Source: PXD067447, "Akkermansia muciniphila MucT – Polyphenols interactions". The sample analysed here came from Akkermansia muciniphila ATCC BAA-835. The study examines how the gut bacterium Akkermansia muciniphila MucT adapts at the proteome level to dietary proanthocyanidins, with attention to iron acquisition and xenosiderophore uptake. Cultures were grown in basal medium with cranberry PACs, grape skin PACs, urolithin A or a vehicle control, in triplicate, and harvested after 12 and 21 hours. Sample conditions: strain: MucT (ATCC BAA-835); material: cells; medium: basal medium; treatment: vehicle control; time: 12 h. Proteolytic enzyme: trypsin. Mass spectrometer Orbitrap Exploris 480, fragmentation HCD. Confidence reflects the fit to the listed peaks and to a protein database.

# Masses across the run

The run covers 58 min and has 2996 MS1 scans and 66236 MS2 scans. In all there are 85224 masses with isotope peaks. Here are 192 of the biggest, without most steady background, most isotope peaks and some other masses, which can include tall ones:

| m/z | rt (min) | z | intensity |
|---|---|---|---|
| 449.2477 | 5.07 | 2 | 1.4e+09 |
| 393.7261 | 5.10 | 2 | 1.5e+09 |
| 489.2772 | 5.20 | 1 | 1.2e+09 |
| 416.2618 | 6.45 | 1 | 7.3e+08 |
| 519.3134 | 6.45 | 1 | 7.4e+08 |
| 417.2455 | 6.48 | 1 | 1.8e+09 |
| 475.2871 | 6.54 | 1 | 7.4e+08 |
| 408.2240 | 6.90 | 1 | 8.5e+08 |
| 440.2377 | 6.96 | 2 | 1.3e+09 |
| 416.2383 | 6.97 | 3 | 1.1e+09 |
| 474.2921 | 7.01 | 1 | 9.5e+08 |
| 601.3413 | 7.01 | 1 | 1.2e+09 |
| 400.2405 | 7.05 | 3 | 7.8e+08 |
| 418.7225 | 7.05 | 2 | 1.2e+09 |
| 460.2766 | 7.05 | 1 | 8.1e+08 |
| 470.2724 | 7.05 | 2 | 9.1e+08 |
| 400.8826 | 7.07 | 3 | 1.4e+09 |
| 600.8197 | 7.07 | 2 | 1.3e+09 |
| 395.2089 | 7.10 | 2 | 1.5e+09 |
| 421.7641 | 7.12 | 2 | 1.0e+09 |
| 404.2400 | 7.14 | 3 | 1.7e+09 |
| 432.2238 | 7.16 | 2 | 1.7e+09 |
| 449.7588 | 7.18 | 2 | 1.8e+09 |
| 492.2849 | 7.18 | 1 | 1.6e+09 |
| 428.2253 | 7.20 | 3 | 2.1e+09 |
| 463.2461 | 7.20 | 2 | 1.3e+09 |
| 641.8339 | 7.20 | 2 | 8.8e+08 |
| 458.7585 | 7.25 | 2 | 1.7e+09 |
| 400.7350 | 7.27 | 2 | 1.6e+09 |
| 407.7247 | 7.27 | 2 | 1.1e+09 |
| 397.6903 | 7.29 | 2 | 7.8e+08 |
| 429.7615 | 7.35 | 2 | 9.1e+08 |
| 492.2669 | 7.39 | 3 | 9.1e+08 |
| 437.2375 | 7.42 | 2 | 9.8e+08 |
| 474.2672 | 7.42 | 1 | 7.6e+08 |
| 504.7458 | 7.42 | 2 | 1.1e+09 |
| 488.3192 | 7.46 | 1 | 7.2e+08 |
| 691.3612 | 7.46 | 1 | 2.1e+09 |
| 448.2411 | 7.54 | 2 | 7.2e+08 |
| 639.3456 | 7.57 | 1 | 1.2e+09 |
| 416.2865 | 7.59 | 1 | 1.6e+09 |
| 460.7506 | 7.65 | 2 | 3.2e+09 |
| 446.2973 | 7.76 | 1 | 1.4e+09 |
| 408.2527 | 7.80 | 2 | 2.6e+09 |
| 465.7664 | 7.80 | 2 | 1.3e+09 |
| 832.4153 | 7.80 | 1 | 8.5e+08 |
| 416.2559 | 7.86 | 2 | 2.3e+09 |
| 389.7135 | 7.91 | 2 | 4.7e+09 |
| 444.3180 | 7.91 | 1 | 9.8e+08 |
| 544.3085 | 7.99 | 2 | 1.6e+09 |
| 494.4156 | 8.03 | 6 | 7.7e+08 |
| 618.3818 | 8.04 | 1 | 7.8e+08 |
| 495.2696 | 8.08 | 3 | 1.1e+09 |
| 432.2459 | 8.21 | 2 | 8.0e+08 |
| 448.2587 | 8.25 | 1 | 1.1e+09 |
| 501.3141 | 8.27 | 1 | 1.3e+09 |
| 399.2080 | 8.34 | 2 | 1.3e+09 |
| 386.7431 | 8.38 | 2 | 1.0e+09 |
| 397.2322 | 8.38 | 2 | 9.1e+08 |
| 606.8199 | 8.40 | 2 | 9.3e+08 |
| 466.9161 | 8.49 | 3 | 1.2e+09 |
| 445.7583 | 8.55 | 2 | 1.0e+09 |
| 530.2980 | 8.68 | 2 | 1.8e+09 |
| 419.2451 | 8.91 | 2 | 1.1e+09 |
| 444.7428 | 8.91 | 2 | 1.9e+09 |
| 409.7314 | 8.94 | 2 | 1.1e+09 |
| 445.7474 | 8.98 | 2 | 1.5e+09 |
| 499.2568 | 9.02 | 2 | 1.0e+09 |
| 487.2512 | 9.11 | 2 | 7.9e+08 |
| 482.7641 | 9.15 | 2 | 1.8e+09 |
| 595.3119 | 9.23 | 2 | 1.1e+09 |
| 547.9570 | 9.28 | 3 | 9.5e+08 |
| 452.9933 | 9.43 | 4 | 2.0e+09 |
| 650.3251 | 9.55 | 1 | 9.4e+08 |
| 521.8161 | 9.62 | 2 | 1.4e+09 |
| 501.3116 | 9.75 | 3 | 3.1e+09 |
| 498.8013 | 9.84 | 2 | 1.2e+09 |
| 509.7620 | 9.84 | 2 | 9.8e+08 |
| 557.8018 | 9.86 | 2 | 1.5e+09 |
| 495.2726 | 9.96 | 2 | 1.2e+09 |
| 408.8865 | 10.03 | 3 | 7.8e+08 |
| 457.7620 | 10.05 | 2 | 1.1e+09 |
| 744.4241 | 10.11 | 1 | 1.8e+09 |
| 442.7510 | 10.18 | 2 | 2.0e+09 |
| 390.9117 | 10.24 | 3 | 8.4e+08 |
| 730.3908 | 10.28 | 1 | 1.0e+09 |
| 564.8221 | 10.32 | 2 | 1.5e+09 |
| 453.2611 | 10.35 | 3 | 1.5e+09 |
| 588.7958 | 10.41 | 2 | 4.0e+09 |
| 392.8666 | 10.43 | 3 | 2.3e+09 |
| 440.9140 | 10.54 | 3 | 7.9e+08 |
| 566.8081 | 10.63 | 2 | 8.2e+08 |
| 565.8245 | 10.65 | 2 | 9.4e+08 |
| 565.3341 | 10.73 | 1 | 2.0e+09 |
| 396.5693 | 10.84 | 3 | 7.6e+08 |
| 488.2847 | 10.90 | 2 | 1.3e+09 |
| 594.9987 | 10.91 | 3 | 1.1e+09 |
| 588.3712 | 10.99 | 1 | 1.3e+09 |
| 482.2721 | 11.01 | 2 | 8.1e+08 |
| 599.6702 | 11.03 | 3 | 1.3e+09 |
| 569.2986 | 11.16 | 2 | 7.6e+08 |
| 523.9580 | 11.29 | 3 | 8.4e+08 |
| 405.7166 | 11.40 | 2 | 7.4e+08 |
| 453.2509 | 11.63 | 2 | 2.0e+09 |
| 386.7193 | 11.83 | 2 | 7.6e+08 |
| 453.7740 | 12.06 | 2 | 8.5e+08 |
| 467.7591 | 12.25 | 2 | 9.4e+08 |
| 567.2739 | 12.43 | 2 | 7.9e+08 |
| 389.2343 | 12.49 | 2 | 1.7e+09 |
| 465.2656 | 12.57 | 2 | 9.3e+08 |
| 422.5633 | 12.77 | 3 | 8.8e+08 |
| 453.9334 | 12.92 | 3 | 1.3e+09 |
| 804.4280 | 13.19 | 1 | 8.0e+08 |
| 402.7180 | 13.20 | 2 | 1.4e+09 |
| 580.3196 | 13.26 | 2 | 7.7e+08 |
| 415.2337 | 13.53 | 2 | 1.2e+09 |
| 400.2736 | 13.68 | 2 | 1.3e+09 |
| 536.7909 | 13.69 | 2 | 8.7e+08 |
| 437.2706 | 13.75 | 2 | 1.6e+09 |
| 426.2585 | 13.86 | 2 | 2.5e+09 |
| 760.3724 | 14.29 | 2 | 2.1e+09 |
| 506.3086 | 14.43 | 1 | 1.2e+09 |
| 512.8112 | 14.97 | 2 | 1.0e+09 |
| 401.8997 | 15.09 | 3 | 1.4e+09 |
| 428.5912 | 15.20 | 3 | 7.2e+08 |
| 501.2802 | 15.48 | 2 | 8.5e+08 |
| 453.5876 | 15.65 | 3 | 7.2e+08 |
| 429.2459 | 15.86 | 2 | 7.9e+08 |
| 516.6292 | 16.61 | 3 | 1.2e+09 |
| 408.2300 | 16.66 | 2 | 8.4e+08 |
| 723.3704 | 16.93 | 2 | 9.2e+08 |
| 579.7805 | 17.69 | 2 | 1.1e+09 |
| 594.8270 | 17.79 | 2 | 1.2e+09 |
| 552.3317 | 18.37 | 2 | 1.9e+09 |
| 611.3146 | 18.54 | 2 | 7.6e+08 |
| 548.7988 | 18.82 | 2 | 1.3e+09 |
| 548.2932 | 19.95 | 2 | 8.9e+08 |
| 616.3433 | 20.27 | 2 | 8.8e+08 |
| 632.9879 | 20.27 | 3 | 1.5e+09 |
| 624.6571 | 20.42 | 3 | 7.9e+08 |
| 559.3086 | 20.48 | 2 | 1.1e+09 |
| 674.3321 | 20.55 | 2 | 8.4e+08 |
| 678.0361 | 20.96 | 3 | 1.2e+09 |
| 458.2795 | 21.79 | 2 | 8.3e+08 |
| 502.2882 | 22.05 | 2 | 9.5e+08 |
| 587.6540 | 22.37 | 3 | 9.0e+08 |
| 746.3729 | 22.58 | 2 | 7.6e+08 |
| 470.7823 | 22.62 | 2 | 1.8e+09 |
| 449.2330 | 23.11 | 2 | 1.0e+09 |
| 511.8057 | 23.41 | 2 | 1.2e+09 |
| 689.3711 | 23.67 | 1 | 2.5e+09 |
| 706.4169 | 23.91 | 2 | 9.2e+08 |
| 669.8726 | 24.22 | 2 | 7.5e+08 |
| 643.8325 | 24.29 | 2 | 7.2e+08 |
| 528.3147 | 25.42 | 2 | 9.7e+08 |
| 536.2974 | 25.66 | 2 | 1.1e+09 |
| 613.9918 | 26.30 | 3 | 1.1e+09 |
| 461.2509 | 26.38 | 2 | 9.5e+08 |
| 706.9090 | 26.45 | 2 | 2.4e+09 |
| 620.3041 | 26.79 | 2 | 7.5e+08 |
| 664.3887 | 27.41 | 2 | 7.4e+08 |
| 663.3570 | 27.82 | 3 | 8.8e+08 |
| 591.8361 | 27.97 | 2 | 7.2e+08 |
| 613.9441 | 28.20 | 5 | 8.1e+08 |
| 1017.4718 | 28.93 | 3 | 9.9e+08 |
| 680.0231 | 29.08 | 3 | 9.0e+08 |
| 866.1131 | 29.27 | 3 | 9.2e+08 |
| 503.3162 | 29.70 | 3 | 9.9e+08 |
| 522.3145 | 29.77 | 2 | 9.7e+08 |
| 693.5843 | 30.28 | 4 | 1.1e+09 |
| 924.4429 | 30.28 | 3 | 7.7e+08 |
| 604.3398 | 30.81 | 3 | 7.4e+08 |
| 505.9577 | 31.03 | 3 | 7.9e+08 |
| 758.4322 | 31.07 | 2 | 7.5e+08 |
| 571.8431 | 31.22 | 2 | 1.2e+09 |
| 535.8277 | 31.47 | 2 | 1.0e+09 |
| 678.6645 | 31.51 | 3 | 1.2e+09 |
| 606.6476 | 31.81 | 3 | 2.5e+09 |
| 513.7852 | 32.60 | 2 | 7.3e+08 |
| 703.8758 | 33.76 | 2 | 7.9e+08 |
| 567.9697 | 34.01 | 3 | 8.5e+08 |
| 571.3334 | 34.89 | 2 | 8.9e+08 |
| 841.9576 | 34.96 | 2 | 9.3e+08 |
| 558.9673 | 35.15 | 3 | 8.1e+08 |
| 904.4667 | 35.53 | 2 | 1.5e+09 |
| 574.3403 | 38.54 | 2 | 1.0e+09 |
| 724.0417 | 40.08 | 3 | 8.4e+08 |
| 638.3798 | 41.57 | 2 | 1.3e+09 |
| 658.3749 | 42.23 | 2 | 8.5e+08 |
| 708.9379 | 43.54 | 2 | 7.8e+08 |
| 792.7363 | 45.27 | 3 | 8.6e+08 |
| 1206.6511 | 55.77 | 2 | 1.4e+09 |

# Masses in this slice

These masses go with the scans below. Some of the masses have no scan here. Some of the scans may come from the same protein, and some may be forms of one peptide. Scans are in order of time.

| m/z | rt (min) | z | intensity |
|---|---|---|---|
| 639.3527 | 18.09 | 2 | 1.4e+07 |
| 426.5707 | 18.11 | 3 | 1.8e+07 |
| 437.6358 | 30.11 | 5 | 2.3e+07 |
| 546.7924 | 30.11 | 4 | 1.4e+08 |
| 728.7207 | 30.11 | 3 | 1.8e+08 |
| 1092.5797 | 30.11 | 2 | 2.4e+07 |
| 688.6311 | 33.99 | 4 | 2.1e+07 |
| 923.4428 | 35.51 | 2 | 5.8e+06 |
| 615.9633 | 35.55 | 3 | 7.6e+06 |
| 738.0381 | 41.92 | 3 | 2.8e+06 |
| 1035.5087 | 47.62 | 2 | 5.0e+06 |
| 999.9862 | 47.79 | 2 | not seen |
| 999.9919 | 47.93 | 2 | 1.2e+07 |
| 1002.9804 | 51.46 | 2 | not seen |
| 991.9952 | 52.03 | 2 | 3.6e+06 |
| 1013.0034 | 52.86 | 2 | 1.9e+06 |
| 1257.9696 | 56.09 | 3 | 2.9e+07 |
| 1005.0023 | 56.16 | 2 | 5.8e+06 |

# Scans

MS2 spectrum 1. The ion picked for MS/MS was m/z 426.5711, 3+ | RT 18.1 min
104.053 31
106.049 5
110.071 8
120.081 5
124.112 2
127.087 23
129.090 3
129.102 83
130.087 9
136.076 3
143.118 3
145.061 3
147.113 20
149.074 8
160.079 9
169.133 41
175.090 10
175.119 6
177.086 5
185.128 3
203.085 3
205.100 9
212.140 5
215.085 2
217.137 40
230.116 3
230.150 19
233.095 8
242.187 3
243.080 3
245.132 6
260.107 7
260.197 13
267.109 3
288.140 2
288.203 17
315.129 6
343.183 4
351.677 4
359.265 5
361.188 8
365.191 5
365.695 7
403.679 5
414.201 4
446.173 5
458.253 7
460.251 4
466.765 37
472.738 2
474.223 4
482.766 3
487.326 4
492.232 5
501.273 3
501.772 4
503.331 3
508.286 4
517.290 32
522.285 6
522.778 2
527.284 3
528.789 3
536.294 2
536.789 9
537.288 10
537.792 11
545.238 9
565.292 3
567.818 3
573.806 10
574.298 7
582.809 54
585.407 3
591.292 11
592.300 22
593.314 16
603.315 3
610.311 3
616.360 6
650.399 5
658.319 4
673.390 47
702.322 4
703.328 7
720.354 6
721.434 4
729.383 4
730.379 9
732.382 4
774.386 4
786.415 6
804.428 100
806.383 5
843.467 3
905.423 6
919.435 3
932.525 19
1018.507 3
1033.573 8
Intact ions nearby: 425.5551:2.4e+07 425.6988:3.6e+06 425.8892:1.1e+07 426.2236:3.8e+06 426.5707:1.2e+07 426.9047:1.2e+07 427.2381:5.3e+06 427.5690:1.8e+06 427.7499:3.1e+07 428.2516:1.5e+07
Sequences that fit: {"IMTKMGEQVLK": "99%"}
Peak assignments: imm M at 104.053, y1-H2O at 129.102, y1-NH3 at 130.087, y1 at 147.113, internal MT-CO at 205.100, internal TK-H2O at 212.140, internal MT-H2O at 215.085, a2 at 217.137, internal TK at 230.150, internal MT at 233.095, y2-H2O at 242.187, b2 at 245.132, y2 at 260.197, internal GEQ at 315.129, internal MTK-H2O at 343.183, y3 at 359.265, internal MTK at 361.188, internal GEQV at 414.201, internal MGEQ at 446.173, y8-NH3(2+) at 458.253, y8(2+) at 466.765, y4 at 487.326, internal MTKM at 492.232, y9-H2O(2+) at 508.286, y9(2+) at 517.290, y10-H2O(2+) at 573.806, y10-NH3(2+) at 574.298, y10(2+) at 582.809, y5 at 616.360, y6 at 673.390, y7-H2O at 786.415, y7 at 804.428, b8 at 919.435, y8 at 932.525, b9 at 1018.507, y9 at 1033.573

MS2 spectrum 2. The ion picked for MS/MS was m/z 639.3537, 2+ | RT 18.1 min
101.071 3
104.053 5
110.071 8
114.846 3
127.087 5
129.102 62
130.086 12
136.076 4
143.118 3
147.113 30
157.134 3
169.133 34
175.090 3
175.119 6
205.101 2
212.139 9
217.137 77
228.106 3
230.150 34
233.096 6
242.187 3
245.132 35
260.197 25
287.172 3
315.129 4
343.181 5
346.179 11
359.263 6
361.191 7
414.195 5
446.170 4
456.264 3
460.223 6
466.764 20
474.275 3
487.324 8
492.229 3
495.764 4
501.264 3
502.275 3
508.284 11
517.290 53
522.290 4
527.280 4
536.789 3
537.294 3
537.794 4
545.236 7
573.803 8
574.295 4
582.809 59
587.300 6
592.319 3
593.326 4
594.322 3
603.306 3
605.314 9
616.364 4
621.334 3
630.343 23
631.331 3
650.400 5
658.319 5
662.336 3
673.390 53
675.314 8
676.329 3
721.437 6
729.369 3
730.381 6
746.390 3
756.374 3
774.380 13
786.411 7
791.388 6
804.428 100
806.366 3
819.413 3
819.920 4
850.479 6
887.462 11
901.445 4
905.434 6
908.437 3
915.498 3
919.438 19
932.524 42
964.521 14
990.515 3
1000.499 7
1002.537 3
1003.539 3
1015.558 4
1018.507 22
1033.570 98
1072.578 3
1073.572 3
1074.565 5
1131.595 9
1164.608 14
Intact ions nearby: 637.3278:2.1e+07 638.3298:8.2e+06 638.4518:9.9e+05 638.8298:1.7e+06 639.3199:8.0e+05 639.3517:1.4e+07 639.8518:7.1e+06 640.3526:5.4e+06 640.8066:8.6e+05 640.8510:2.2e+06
The same neutral mass as scan 1, at another charge and at about the same time. The peaks in common include scan 1's y5, y6, y7, y8, y8(2+), y9, y9(2+) and y10(2+).
Sequences that fit: {"IMTKMGEQVLK": "99%"}
Peak assignments: imm Q at 101.071, imm M at 104.053, y1-H2O at 129.102, y1-NH3 at 130.086, y1 at 147.113, internal MT-CO at 205.101, internal TK-H2O at 212.139, a2 at 217.137, internal TK at 230.150, internal MT at 233.096, y2-H2O at 242.187, b2 at 245.132, y2 at 260.197, internal GEQ at 315.129, internal MTK-H2O at 343.181, b3 at 346.179, y3 at 359.263, internal MTK at 361.191, internal GEQV at 414.195, internal MGEQ at 446.170, b4-H2O at 456.264, b8(2+) at 460.223, y8(2+) at 466.764, b4 at 474.275, y4 at 487.324, internal MTKM at 492.229, y9-H2O(2+) at 508.284, y9(2+) at 517.290, y10-H2O(2+) at 573.803, y10-NH3(2+) at 574.295, y10(2+) at 582.809, b5-H2O at 587.300, b5 at 605.314, y5 at 616.364, p-H2O(2+) at 630.343, b6 at 662.336, y6 at 673.390, y7-H2O at 786.411, y7 at 804.428, y8-NH3 at 915.498, b8 at 919.438, y8 at 932.524, a9 at 990.515, b9-H2O at 1000.499, y9-H2O at 1015.558, b9 at 1018.507, y9 at 1033.570, b10 at 1131.595, y10 at 1164.608
Probably co-isolated: GSGINEAFTVRK [z=2] - y5 at 650.400, y6 at 721.437, y7 at 850.479, y8 at 964.521

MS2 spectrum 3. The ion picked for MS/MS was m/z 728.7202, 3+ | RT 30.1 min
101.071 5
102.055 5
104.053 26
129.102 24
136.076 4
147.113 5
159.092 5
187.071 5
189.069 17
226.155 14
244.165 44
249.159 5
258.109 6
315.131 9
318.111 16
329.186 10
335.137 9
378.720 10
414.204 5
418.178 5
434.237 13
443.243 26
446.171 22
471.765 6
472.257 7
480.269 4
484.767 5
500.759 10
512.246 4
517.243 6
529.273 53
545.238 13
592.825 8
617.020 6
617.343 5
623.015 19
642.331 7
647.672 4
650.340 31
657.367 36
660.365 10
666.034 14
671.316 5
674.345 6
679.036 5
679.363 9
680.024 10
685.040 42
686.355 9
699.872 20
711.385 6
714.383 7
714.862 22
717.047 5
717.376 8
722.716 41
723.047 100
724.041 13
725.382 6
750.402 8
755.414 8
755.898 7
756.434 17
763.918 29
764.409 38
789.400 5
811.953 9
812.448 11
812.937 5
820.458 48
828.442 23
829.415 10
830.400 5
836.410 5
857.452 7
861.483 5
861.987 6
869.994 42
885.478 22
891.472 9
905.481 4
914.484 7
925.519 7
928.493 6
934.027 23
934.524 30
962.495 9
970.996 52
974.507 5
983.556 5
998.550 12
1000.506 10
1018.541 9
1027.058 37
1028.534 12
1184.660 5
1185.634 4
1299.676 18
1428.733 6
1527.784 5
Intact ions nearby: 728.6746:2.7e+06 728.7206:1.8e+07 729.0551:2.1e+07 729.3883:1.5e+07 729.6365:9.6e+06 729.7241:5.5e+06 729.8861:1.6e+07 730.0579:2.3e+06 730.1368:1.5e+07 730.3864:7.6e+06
Sequences that fit: {"MGEQVLKRLEDEVKGGGNPK": "99%"}
Peak assignments: imm Q at 101.071, imm E at 102.055, imm M at 104.053, y1-H2O at 129.102, y1 at 147.113, internal GE at 187.071, b2 at 189.069, y2-H2O at 226.155, y2 at 244.165, internal EQ at 258.109, internal GEQ at 315.131, b3 at 318.111, y7(2+) at 329.186, y8(2+) at 378.720, a4 at 418.178, y9-H2O(2+) at 434.237, y9(2+) at 443.243, b4 at 446.171, b8(2+) at 471.765, y5 at 472.257, y10(2+) at 500.759, y6-NH3 at 512.246, a5 at 517.243, y6 at 529.273, b5 at 545.238, b10(2+) at 592.825, y17(3+) at 623.015, b11(2+) at 650.340, y7 at 657.367, y18(3+) at 666.034, y19(3+) at 685.040, y13(2+) at 699.872, b12(2+) at 714.862, p-H2O(3+) at 722.716, p-NH3(3+) at 723.047, y8 at 756.434, y14(2+) at 763.918, y15-NH3(2+) at 811.953, y15-NH3(2+) isotope at 812.448, y15(2+) at 820.458, b14(2+) at 828.442, y16-NH3(2+) at 861.483, y16-NH3(2+) isotope at 861.987, y16(2+) at 869.994, y9 at 885.478, y17-NH3(2+) at 925.519, y17(2+) at 934.027, y17(2+) isotope at 934.524, b18(2+) at 970.996, y18(2+) at 998.550, y10 at 1000.506, y19-NH3(2+) at 1018.541, y19(2+) at 1027.058, b11 at 1299.676, b13 at 1527.784

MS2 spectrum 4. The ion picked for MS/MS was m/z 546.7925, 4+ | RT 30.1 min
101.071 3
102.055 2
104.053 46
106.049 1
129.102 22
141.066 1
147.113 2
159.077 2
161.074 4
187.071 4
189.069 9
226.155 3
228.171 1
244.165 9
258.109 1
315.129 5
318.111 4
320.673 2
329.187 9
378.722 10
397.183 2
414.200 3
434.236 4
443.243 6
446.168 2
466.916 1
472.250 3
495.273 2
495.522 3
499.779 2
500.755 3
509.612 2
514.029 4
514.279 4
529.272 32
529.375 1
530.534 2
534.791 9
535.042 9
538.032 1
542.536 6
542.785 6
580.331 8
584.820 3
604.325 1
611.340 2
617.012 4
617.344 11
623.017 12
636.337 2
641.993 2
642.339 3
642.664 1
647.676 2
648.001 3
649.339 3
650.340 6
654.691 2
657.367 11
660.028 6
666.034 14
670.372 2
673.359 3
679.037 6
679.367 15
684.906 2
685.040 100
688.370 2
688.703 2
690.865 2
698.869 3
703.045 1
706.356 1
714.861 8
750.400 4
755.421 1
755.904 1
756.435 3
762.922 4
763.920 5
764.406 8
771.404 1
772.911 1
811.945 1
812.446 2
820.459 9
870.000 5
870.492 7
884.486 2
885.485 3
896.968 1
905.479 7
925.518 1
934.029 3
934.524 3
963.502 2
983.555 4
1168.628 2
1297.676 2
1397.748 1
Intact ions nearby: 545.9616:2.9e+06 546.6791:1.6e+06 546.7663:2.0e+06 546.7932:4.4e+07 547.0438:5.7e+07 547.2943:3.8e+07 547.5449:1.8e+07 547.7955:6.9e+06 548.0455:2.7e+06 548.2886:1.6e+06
The same neutral mass as scan 3, at another charge and at about the same time. Shared peaks include scan 3's y10(2+), y14(2+), y15(2+), y16(2+), y17(2+), y17(3+), y18(3+) and y19(3+).
Sequences that fit: {"MGEQVLKRLEDEVKGGGNPK": "99%"}
Peak assignments: imm Q at 101.071, imm E at 102.055, imm M at 104.053, y1-H2O at 129.102, y1 at 147.113, internal GE-CO at 159.077, a2 at 161.074, internal GE at 187.071, b2 at 189.069, y2-H2O at 226.155, internal VK at 228.171, y2 at 244.165, internal EQ at 258.109, internal GEQ at 315.129, b3 at 318.111, y7-NH3(2+) at 320.673, y7(2+) at 329.187, y8(2+) at 378.722, internal GEQV at 414.200, y9-H2O(2+) at 434.236, y9(2+) at 443.243, b4 at 446.168, y13(3+) at 466.916, y5 at 472.250, y18(4+) at 499.779, y10(2+) at 500.755, y14(3+) at 509.612, y19(4+) at 514.029, y19(4+) isotope at 514.279, y6 at 529.272, p-NH3(4+) at 542.536, p-NH3(4+) isotope at 542.785, y16(3+) at 580.331, y17(3+) at 623.017, b11(2+) at 650.340, y7 at 657.367, y18(3+) at 666.034, y19(3+) at 685.040, y13-H2O(2+) at 690.865, b12(2+) at 714.861, y8 at 756.435, y14(2+) at 763.920, y15-NH3(2+) at 811.945, y15-NH3(2+) isotope at 812.446, y15(2+) at 820.459, y16(2+) at 870.000, y9 at 885.485, y17(2+) at 934.029, y17(2+) isotope at 934.524

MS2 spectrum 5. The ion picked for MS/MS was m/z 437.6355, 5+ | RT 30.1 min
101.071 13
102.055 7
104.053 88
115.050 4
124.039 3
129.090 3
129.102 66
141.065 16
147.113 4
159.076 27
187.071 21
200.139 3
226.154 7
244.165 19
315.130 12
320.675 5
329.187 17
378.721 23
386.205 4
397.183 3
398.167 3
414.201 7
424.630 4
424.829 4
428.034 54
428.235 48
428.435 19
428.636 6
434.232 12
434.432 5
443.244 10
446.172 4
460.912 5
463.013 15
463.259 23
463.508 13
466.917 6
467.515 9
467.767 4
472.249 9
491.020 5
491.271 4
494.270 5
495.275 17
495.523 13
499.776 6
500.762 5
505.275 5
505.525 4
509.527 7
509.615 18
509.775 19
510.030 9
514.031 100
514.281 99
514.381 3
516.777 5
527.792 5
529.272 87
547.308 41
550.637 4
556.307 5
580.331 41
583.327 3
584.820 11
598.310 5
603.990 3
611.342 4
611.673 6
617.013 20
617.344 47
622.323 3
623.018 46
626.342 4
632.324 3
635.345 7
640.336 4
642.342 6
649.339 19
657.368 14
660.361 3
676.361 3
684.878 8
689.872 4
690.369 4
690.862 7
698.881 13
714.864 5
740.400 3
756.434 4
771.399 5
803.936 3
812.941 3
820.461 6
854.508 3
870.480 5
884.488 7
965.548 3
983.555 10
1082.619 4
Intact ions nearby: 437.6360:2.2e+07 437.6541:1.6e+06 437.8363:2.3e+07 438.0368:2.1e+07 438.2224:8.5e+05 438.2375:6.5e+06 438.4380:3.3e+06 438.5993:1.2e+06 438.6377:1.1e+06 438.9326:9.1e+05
Same neutral mass as scan 4, at another charge and at about the same time. Recurring here: that scan's y8, y8(2+), y9(2+), y13(3+), y14(3+), y15(2+), y16(3+) and y17(3+).
Sequences that fit: {"MGEQVLKRLEDEVKGGGNPK": "99%"}
Peak assignments: imm Q at 101.071, imm E at 102.055, imm M at 104.053, y1-H2O at 129.102, y1 at 147.113, y2-H2O at 226.154, y2 at 244.165, internal GEQ at 315.130, y7-NH3(2+) at 320.675, y7(2+) at 329.187, y8(2+) at 378.721, internal GEQV at 414.201, p-NH3(5+) at 434.232, p-NH3(5+) isotope at 434.432, y9(2+) at 443.244, b4 at 446.172, y13(3+) at 466.917, y5 at 472.249, y14(3+) at 509.615, y6 at 529.272, y15(3+) at 547.308, y16(3+) at 580.331, y17(3+) at 623.018, y7-NH3 at 640.336, y7 at 657.368, y13-H2O(2+) at 690.862, b12(2+) at 714.864, y8 at 756.434, y15(2+) at 820.461

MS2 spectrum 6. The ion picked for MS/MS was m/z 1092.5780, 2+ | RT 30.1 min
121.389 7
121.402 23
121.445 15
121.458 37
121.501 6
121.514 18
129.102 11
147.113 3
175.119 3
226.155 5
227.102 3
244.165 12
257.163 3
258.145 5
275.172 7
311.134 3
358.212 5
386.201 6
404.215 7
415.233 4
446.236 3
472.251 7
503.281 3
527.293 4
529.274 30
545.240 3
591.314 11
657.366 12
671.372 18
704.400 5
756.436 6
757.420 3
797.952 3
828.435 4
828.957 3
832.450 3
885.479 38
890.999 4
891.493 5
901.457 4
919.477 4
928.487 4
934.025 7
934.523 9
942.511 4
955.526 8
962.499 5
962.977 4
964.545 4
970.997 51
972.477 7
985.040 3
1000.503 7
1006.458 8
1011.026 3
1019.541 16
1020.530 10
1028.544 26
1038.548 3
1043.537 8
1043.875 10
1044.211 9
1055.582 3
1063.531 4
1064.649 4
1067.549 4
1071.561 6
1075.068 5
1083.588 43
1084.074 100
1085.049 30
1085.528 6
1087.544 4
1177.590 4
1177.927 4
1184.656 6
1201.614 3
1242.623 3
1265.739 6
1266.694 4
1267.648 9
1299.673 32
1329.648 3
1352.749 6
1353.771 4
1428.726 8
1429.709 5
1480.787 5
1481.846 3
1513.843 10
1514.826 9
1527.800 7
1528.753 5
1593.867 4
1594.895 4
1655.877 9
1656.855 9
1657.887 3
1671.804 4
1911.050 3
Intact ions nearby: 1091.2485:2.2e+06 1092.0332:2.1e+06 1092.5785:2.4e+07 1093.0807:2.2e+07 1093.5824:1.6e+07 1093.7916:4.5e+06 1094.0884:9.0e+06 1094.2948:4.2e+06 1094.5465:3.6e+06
Same neutral mass as scan 5, in a different charge state and at about the same time. Recurring here: scan 5's y1, y2, y5, y6, y7 and y8.
Sequences that fit: {"MGEQVLKRLEDEVKGGGNPK": "99%"}
Peak assignments: y1-H2O at 129.102, y1 at 147.113, y2-H2O at 226.155, y2 at 244.165, y3 at 358.212, y4 at 415.233, y5 at 472.251, y6 at 529.274, b5 at 545.240, y7 at 657.366, y8 at 756.436, b14(2+) at 828.435, y9 at 885.479, y17(2+) at 934.025, y17(2+) isotope at 934.523, b8 at 942.511, b18-NH3(2+) at 962.499, b18(2+) at 970.997, y10 at 1000.503, b19-NH3(2+) at 1011.026, p-H2O(2+) at 1083.588, p-NH3(2+) at 1084.074, b10 at 1184.656, y12 at 1242.623, b11 at 1299.673, b12 at 1428.726, b13 at 1527.800, b14 at 1655.877
Probably co-isolated: KSLFDIQSPVRIEPAVEQK [z=2] - y2 at 275.172, y3 at 404.215, y4 at 503.281, b5 at 591.314, y6 at 671.372, b6 at 704.400, y12 at 1352.749, b13 at 1513.843

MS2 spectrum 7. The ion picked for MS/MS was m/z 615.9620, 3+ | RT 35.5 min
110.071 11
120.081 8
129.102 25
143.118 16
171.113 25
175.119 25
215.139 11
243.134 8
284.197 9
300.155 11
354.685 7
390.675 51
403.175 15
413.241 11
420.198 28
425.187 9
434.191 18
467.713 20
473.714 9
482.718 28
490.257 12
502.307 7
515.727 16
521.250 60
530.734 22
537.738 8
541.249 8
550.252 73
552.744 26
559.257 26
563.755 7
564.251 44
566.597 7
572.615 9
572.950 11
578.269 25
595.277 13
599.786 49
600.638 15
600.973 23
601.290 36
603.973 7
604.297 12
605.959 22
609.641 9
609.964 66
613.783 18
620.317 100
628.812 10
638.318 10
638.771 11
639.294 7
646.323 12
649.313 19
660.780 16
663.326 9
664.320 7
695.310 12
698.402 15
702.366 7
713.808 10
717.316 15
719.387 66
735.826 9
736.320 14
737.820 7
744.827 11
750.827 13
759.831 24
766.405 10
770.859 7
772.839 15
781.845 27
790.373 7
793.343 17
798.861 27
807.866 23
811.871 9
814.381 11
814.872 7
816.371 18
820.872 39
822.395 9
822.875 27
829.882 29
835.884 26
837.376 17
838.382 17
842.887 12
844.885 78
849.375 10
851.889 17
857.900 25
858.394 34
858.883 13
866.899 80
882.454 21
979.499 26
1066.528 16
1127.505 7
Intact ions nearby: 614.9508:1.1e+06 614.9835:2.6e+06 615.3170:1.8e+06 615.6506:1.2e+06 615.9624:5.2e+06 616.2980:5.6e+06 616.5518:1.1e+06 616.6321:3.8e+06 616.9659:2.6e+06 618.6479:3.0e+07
Sequences that fit: {"IGIEITDSPYVVTNMR with a calcium ion in place of two protons (+37.947 Da) (unlocalised)": "90%"}
Peak assignments: a2 at 143.118, b2 at 171.113, y1 at 175.119, b3 at 284.197, internal GIE at 300.155, y3-NH3 at 403.175, b4 at 413.241, y3 at 420.198, y8(2+) at 490.257, y4 at 521.250, y14(3+) at 559.257, y15(3+) at 578.269, p-H2O(3+) at 609.964, y5 at 620.317, y11(2+) at 660.780, y6-NH3 at 702.366, y12(2+) at 717.316, y6 at 719.387, y13-H2O(2+) at 772.839, y13(2+) at 781.845, y14-NH3(2+) at 829.882, y14(2+) at 838.382, b8-H2O at 849.375, y15-H2O(2+) at 857.900, y15-NH3(2+) at 858.394, y15(2+) at 866.899, y7 at 882.454, y8 at 979.499, y9 at 1066.528, b10 at 1127.505

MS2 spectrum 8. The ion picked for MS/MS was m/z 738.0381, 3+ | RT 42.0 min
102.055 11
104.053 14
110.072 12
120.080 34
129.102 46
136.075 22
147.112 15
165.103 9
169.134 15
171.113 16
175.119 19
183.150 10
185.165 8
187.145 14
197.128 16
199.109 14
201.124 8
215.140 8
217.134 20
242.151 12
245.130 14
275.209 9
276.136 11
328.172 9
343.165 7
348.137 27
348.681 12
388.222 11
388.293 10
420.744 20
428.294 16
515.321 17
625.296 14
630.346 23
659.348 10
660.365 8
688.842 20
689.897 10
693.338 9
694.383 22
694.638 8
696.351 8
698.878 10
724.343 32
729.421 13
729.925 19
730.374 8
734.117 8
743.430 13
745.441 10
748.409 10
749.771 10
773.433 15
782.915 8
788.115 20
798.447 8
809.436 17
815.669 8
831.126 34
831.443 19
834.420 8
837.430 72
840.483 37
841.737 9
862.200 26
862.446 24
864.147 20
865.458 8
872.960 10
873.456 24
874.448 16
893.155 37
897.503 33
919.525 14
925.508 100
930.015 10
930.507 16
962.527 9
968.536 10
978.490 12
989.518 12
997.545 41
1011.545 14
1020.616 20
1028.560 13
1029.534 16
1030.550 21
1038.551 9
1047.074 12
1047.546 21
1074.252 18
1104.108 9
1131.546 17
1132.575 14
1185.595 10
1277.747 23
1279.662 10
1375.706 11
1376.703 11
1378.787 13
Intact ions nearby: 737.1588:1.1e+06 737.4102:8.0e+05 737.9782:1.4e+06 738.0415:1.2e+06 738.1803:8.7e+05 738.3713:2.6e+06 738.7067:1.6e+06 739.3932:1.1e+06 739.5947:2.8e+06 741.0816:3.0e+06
Sequences that fit: {"GRTM(+15.99)YVIPFCMGPLDSPLAK": "99%"}
Peak assignments: imm M at 104.053, imm F at 120.080, y1-H2O at 129.102, imm Y at 136.075, y1 at 147.112, y2-NH3 at 201.124, internal PFC at 348.137, y8(2+) at 420.744, y4 at 428.294, y5 at 515.321, y6 at 630.346, a6 at 696.351, b6 at 724.343, y7 at 743.430, b7-CH4SO at 773.433, a7 at 809.436, b7 at 837.430, y8 at 840.483, y9 at 897.503, y10 at 1028.560, y11 at 1131.546

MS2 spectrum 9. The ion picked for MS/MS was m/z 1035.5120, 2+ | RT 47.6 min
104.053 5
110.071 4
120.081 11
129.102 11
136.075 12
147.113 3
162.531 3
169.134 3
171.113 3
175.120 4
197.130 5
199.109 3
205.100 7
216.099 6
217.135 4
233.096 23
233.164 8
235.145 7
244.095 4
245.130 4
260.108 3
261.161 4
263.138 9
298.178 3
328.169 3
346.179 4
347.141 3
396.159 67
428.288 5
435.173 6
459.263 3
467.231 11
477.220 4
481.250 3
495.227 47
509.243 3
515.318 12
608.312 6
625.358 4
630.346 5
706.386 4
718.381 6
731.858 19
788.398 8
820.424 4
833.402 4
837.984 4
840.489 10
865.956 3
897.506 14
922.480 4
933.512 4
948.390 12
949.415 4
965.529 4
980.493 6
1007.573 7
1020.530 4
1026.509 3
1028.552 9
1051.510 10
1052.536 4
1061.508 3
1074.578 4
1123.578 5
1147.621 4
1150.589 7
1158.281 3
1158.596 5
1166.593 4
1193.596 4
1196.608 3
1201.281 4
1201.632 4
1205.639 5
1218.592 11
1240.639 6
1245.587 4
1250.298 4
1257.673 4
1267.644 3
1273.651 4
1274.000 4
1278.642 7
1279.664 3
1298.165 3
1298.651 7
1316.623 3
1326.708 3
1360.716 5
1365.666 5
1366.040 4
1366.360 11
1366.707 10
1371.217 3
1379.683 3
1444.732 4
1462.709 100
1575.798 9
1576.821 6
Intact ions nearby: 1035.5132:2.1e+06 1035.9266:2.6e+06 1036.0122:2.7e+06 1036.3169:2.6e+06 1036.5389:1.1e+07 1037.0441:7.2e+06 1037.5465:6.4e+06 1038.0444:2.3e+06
Compared with scan 8, the neutral mass is about 142.08 Da lighter. Shared peaks include that scan's y1, y4, y5, y6, y8 and y9.
Sequences that fit: {"TMYVIPFC(+71.04)M(+15.99)GPLDSPLAK": "90%"}
Peak assignments: imm M at 104.053, imm F at 120.081, y1-H2O at 129.102, imm Y at 136.075, y1 at 147.113, a2 at 205.100, internal PF-CO at 217.135, b2 at 233.096, internal YV-CO at 235.145, internal PF at 245.130, internal YV at 263.138, internal SPL at 298.178, b3 at 396.159, y4 at 428.288, a4 at 467.231, b4-H2O at 477.220, b4 at 495.227, y5 at 515.318, b5 at 608.312, y6 at 630.346, y13(2+) at 731.858, y14(2+) at 788.398, y8 at 840.489, y9 at 897.506, p-H2O(2+) at 1026.509, y11 at 1218.592, y12 at 1365.666, y13 at 1462.709, y14 at 1575.798

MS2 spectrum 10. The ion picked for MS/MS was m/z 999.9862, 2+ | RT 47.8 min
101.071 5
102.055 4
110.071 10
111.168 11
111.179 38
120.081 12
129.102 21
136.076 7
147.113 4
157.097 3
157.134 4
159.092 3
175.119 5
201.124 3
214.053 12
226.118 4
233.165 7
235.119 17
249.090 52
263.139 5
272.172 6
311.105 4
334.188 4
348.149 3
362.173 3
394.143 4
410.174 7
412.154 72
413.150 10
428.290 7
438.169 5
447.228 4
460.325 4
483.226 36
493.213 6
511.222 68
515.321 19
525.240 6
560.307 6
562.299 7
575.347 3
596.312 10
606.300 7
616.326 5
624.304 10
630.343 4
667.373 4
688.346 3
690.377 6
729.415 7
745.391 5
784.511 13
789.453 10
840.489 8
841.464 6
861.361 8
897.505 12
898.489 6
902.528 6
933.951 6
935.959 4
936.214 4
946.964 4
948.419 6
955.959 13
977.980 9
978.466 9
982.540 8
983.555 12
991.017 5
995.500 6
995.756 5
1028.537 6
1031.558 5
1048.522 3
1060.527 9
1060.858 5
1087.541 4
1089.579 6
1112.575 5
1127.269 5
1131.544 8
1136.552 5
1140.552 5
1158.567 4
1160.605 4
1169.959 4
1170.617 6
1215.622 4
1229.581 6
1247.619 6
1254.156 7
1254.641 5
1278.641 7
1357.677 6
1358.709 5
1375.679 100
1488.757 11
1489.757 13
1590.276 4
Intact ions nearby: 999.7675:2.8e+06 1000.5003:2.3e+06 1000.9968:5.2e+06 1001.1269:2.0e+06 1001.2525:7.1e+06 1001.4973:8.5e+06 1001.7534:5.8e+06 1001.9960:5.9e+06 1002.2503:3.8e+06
Against scan 9, the neutral mass is about 71.05 Da lighter. Shared peaks include that scan's y1, y4, y5, y6, y8 and y9.
Sequences that fit: {"TM(+15.99)YVIPFCMGPLDSPLAK": "90%"}
Peak assignments: imm F at 120.081, y1-H2O at 129.102, imm Y at 136.076, y1 at 147.113, y2-NH3 at 201.124, b2 at 249.090, internal YV at 263.139, internal M(+15.99)Y at 311.105, b3-H2O at 394.143, internal M(+15.99)YV at 410.174, b3 at 412.154, y4 at 428.290, a4 at 483.226, b4-H2O at 493.213, b4 at 511.222, y5 at 515.321, b5-CH4SO at 560.307, a5 at 596.312, b5-H2O at 606.300, b5 at 624.304, y6 at 630.343, y13(2+) at 688.346, y8 at 840.489, y9 at 897.505, y10 at 1028.537, y11 at 1131.544, y12 at 1278.641, y13-H2O at 1357.677, y13 at 1375.679, y14 at 1488.757, y14 isotope at 1489.757

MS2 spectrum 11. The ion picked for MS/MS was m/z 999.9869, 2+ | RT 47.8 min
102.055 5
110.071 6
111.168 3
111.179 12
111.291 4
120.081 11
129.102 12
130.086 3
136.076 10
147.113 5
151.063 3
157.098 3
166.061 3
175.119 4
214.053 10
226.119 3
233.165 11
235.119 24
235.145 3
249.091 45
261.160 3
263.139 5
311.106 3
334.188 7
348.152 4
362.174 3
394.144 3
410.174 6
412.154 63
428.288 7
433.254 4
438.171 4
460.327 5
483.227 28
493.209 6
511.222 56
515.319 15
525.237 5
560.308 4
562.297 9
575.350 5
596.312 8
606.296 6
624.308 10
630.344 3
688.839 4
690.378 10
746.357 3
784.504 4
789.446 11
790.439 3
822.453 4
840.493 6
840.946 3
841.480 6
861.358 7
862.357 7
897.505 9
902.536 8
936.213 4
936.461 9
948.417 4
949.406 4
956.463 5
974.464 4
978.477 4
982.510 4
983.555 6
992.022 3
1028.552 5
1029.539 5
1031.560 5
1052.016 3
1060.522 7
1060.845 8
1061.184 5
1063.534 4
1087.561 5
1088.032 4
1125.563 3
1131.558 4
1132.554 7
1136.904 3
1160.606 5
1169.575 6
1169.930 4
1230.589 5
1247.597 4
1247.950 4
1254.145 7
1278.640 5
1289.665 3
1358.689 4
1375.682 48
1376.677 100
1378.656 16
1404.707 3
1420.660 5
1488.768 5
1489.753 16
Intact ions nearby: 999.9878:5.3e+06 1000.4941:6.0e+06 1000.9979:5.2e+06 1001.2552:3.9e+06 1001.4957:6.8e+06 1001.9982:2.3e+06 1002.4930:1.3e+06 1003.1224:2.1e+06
Same precursor as scan 10 and at about the same time. The peaks in common include scan 10's y6, y8, y9, y10, y11, y12, y13 and y14.
Sequences that fit: {"TM(+15.99)YVIPFCMGPLDSPLAK": "90%"}
Peak assignments: imm F at 120.081, y1-H2O at 129.102, y1-NH3 at 130.086, imm Y at 136.076, y1 at 147.113, b2 at 249.091, b3-H2O at 394.144, internal M(+15.99)YV at 410.174, b3 at 412.154, y4 at 428.288, a4 at 483.227, b4-H2O at 493.209, b4 at 511.222, y5 at 515.319, b5-CH4SO at 560.308, a5 at 596.312, b5-H2O at 606.296, b5 at 624.308, y6 at 630.344, y8 at 840.493, y9 at 897.505, y10 at 1028.552, y11 at 1131.558, y12 at 1278.640, y13 at 1375.682, b13-CH4SO at 1420.660, y14 at 1488.768

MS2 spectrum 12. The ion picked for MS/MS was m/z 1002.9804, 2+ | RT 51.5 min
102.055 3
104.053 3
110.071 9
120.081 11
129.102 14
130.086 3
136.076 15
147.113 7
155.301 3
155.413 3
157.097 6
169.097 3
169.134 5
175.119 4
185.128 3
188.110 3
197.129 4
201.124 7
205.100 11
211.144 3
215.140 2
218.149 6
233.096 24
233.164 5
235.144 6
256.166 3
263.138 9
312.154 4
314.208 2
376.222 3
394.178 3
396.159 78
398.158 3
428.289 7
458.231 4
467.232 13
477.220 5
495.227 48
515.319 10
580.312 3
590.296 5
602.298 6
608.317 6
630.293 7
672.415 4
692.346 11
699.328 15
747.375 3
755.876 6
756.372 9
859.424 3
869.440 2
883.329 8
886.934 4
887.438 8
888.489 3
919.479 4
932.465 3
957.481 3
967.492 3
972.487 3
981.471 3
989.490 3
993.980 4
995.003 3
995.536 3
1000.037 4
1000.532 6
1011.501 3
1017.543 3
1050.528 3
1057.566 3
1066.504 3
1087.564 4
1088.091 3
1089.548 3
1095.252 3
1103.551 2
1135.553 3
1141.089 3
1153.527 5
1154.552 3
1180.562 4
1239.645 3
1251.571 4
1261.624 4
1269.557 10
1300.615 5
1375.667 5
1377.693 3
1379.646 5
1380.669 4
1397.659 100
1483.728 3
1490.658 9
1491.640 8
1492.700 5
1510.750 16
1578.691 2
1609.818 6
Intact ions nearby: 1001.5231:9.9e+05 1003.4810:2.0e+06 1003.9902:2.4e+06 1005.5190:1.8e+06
Against scan 11, this peptide measures about 5.99 Da heavier. Shared peaks include that scan's y1, y4 and y5.
Sequences that fit: {"TMYVIPFCMGPLDSPLAK + a sodium ion in place of a proton (+21.982 Da) (site open)": "90%"}
Peak assignments: imm M at 104.053, imm F at 120.081, y1-H2O at 129.102, y1-NH3 at 130.086, imm Y at 136.076, y1 at 147.113, internal LA at 185.128, y2-NH3 at 201.124, a2 at 205.100, internal IP at 211.144, y2 at 218.149, b2 at 233.096, internal YV-CO at 235.144, internal YV at 263.138, y3-NH3 at 314.208, internal YVI at 376.222, internal MYV at 394.178, b3 at 396.159, y4 at 428.289, a4 at 467.232, b4-H2O at 477.220, b4 at 495.227, y5 at 515.319, b5-H2O at 590.296, b5 at 608.317, y13(2+) at 699.328, y14-NH3(2+) at 747.375, y14(2+) at 755.876, y14(2+) isotope at 756.372, y16(2+) at 886.934, y9 at 919.479, p-H2O(2+) at 993.980, y10 at 1050.528, y11 at 1153.527, y12 at 1300.615, y13-H2O at 1379.646, y13 at 1397.659, b13 at 1490.658, y14 at 1510.750, y15 at 1609.818

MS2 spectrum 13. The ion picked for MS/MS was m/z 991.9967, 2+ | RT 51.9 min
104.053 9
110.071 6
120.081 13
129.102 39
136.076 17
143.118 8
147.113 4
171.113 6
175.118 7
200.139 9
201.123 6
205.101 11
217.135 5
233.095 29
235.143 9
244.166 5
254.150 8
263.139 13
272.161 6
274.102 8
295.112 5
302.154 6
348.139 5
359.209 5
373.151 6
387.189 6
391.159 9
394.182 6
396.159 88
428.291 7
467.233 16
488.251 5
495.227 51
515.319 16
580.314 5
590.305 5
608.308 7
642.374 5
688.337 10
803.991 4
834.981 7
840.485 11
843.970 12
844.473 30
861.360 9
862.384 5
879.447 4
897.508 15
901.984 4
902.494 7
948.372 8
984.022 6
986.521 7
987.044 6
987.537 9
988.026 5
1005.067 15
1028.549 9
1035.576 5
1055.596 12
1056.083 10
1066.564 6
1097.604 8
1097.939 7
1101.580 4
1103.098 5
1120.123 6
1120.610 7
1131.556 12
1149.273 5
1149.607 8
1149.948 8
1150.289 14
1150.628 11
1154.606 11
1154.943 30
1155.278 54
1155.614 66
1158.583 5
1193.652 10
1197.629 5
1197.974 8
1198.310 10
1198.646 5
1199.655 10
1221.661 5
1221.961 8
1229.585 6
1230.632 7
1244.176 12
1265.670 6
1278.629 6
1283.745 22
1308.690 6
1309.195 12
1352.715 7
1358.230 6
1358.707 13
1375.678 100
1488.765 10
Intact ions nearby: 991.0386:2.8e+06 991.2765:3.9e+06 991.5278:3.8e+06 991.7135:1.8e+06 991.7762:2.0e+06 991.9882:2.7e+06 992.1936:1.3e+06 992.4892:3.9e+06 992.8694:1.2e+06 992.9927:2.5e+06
Against scan 10, the neutral mass is about 15.98 Da lighter. Shared peaks include scan 10's y8, y9, y10, y11, y12, y13, y13(2+) and y14.
Sequences that fit: {"TMYVIPFCMGPLDSPLAK": "99%"}
Peak assignments: imm M at 104.053, imm F at 120.081, y1-H2O at 129.102, imm Y at 136.076, y1 at 147.113, y2-H2O at 200.139, y2-NH3 at 201.123, a2 at 205.101, b2 at 233.095, internal PFC at 348.139, internal MYV at 394.182, b3 at 396.159, y4 at 428.291, a4 at 467.233, b4 at 495.227, y5 at 515.319, a5 at 580.314, b5-H2O at 590.305, b5 at 608.308, y13(2+) at 688.337, y8 at 840.485, y9 at 897.508, y10 at 1028.549, y11 at 1131.556, y12 at 1278.629, y13 at 1375.678, y14 at 1488.765

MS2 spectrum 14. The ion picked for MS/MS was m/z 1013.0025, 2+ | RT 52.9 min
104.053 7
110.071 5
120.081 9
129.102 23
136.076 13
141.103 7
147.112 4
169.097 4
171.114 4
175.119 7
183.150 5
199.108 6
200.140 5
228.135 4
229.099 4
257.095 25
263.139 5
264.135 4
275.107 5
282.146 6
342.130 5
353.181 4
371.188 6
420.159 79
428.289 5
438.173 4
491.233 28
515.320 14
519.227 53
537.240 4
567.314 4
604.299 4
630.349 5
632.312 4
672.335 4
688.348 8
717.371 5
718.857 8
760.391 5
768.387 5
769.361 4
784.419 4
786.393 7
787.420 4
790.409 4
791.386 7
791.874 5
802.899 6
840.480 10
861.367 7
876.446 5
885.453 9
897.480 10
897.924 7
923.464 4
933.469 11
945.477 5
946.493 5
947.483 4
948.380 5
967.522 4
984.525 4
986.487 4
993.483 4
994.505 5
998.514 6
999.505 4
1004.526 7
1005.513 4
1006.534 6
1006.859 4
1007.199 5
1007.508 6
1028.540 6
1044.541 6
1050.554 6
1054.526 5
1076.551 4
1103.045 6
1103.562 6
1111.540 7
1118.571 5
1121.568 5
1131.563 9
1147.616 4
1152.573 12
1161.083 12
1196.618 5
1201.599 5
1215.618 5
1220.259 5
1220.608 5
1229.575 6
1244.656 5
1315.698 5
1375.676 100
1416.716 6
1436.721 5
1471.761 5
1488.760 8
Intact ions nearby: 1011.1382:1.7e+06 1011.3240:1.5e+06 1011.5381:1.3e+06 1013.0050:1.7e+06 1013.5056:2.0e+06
Compared with scan 11, the neutral mass is about 26.03 Da heavier. Shared peaks include scan 11's y4, y5, y6, y8, y10, y11, y13 and y14. Moved by the same mass: scan 11's b3 to 438.173, b4 to 537.240.
Sequences that fit: {"(+26.02)-TM(+15.99)YVIPFCMGPLDSPLAK": "65%"}
Peak assignments: imm M at 104.053, imm F at 120.081, y1-H2O at 129.102, imm Y at 136.076, y1 at 147.112, y2-H2O at 200.140, b2-H2O at 257.095, internal YV at 263.139, b2 at 275.107, b3-H2O at 420.159, y4 at 428.289, b3 at 438.173, y5 at 515.320, b4-H2O at 519.227, b4 at 537.240, y6 at 630.349, b5-H2O at 632.312, y13(2+) at 688.348, y8 at 840.480, b7-H2O at 876.446, y10 at 1028.540, y11 at 1131.563, y13 at 1375.676, y14-NH3 at 1471.761, y14 at 1488.760

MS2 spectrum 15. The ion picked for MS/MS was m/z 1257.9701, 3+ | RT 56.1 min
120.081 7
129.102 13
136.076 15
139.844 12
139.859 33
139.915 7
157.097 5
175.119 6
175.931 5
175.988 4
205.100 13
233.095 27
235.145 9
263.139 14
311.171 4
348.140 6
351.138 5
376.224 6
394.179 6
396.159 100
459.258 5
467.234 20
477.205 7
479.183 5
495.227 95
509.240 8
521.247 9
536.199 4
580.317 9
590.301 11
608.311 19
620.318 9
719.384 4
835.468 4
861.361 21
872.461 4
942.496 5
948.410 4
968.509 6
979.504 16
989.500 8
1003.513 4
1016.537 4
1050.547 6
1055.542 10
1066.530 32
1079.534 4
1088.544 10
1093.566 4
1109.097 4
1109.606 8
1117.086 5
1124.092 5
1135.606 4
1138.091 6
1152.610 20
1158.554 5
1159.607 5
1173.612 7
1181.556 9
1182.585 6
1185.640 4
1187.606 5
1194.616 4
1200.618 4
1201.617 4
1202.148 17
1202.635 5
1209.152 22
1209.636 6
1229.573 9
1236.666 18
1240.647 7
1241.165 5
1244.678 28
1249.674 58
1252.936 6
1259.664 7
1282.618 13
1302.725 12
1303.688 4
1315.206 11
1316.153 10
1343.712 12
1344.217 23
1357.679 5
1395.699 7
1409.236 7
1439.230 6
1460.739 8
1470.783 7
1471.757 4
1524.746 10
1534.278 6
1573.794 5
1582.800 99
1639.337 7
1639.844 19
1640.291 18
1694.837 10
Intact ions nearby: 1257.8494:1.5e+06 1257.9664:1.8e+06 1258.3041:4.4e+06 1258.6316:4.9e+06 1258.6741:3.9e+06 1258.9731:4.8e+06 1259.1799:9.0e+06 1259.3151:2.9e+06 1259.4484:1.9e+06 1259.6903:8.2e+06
Compared with scan 13, this peptide measures about 1788.91 Da heavier. The peaks in common include that scan's b2, b3, b4 and b5. Shifted by that mass, divided by the ion's charge: that scan's y13(2+) to 1582.800 (y29(2+) here).
Sequences that fit: {"TMYVIPFCMGPLDSPLAKIGIEITDSPYVVTNMR": "99%"}
Peak assignments: imm F at 120.081, imm Y at 136.076, y1 at 175.119, a2 at 205.100, b2 at 233.095, internal YV-CO at 235.145, internal YV at 263.139, internal PFC at 348.140, internal YVI at 376.224, internal MYV at 394.179, b3 at 396.159, internal PYVV at 459.258, a4 at 467.234, b4 at 495.227, y4 at 521.247, internal PFCMG at 536.199, a5 at 580.317, b5-H2O at 590.301, b5 at 608.311, y5 at 620.318, y6 at 719.384, y17(2+) at 968.509, y8 at 979.504, y9 at 1066.530, y20(2+) at 1109.097, y20(2+) isotope at 1109.606, y21(2+) at 1152.610, y10 at 1181.556, y22-NH3(2+) at 1201.617, y11 at 1282.618, y24(2+) at 1315.206, y25(2+) at 1343.712, y25(2+) isotope at 1344.217, y12 at 1395.699, y26(2+) at 1409.236, y27(2+) at 1460.739, y13 at 1524.746, y28(2+) at 1534.278, y29-H2O(2+) at 1573.794, y29(2+) at 1582.800, y30(2+) at 1639.337, y30(2+) isotope at 1639.844, y15 at 1694.837

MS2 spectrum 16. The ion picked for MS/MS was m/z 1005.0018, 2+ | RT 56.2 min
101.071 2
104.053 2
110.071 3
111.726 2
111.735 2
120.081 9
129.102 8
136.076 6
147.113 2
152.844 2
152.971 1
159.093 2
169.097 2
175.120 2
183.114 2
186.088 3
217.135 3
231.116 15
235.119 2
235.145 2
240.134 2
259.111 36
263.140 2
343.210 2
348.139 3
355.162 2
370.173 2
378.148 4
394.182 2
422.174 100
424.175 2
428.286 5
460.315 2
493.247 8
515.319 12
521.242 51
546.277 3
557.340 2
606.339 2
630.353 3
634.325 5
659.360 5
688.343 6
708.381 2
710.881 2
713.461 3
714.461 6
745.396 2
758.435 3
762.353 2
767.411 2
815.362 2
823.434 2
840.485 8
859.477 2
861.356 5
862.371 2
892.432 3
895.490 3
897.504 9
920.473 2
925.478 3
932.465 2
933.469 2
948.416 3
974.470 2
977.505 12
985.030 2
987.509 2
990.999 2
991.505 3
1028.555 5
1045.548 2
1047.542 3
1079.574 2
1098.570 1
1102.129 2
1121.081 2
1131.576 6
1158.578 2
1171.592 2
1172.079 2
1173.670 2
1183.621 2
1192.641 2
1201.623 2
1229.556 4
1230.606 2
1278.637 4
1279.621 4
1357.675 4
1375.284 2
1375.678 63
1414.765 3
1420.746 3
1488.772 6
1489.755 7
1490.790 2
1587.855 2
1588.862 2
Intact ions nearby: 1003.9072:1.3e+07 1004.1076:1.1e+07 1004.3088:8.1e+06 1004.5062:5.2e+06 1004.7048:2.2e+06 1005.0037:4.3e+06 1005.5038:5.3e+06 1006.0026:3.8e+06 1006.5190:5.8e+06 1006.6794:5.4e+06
Against scan 13, this peptide measures about 26.01 Da heavier. Recurring here: that scan's y8, y9, y10, y11, y12, y13, y13(2+) and y14. Shifted by that mass: that scan's b2 to 259.111, b3 to 422.174, b4 to 521.242, b5 to 634.325.
Sequences that fit: {"(+26.02)-TMYVIPFCMGPLDSPLAK": "90%"}
Peak assignments: imm M at 104.053, imm F at 120.081, y1-H2O at 129.102, imm Y at 136.076, y1 at 147.113, a2 at 231.116, internal YV-CO at 235.145, b2 at 259.111, internal YV at 263.140, internal PFC at 348.139, a3 at 394.182, b3 at 422.174, y4 at 428.286, a4 at 493.247, y5 at 515.319, b4 at 521.242, y6 at 630.353, b5 at 634.325, y13(2+) at 688.343, y8 at 840.485, y9 at 897.504, y17-H2O(2+) at 932.465, y10 at 1028.555, y11 at 1131.576, y12 at 1278.637, y13-H2O at 1357.675, y13 at 1375.678, y14 at 1488.772, y15 at 1587.855, y15 isotope at 1588.862

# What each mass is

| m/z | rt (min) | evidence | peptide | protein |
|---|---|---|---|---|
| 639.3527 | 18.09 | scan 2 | IMTKMGEQVLK | pckG |
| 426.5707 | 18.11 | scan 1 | IMTKMGEQVLK | pckG |
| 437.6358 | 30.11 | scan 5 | MGEQVLKRLEDEVKGGGNPK | pckG |
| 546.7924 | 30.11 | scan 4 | MGEQVLKRLEDEVKGGGNPK | pckG |
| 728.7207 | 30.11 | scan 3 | MGEQVLKRLEDEVKGGGNPK | pckG |
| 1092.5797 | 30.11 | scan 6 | MGEQVLKRLEDEVKGGGNPK | pckG |
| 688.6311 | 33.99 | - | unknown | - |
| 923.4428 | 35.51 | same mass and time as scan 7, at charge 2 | IGIEITDSPYVVTNMR plus a calcium ion in place of two protons (+37.947 Da), site not determined | pckG |
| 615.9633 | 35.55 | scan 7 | IGIEITDSPYVVTNMR + a calcium ion in place of two protons (+37.947 Da) (site open) | pckG |
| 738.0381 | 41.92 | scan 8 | GRTM(+15.99)YVIPFCMGPLDSPLAK | pckG |
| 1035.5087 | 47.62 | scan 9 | TMYVIPFC(+71.04)M(+15.99)GPLDSPLAK | pckG |
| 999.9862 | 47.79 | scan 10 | TM(+15.99)YVIPFCMGPLDSPLAK | pckG |
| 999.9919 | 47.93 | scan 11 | TM(+15.99)YVIPFCMGPLDSPLAK | pckG |
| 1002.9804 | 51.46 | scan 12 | TMYVIPFCMGPLDSPLAK + a sodium ion in place of a proton (+21.982 Da) (site open) | pckG |
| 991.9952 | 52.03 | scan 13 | TMYVIPFCMGPLDSPLAK | pckG |
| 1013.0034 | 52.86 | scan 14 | (+26.02)-TM(+15.99)YVIPFCMGPLDSPLAK (uncertain) | pckG, if the peptide is right |
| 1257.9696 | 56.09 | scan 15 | TMYVIPFCMGPLDSPLAKIGIEITDSPYVVTNMR | pckG |
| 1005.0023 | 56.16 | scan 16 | (+26.02)-TMYVIPFCMGPLDSPLAK | pckG |

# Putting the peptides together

- Scans 1, 2, 3, 4, 5, 6, 7, 8, 9, 10, 11, 12, 13, 15 and 16: 6 peptides of Phosphoenolpyruvate carboxykinase [GTP] (pckG, B2URF0). These scans cover residues 111-170 of its 608 residues. Scan 14 may belong here too.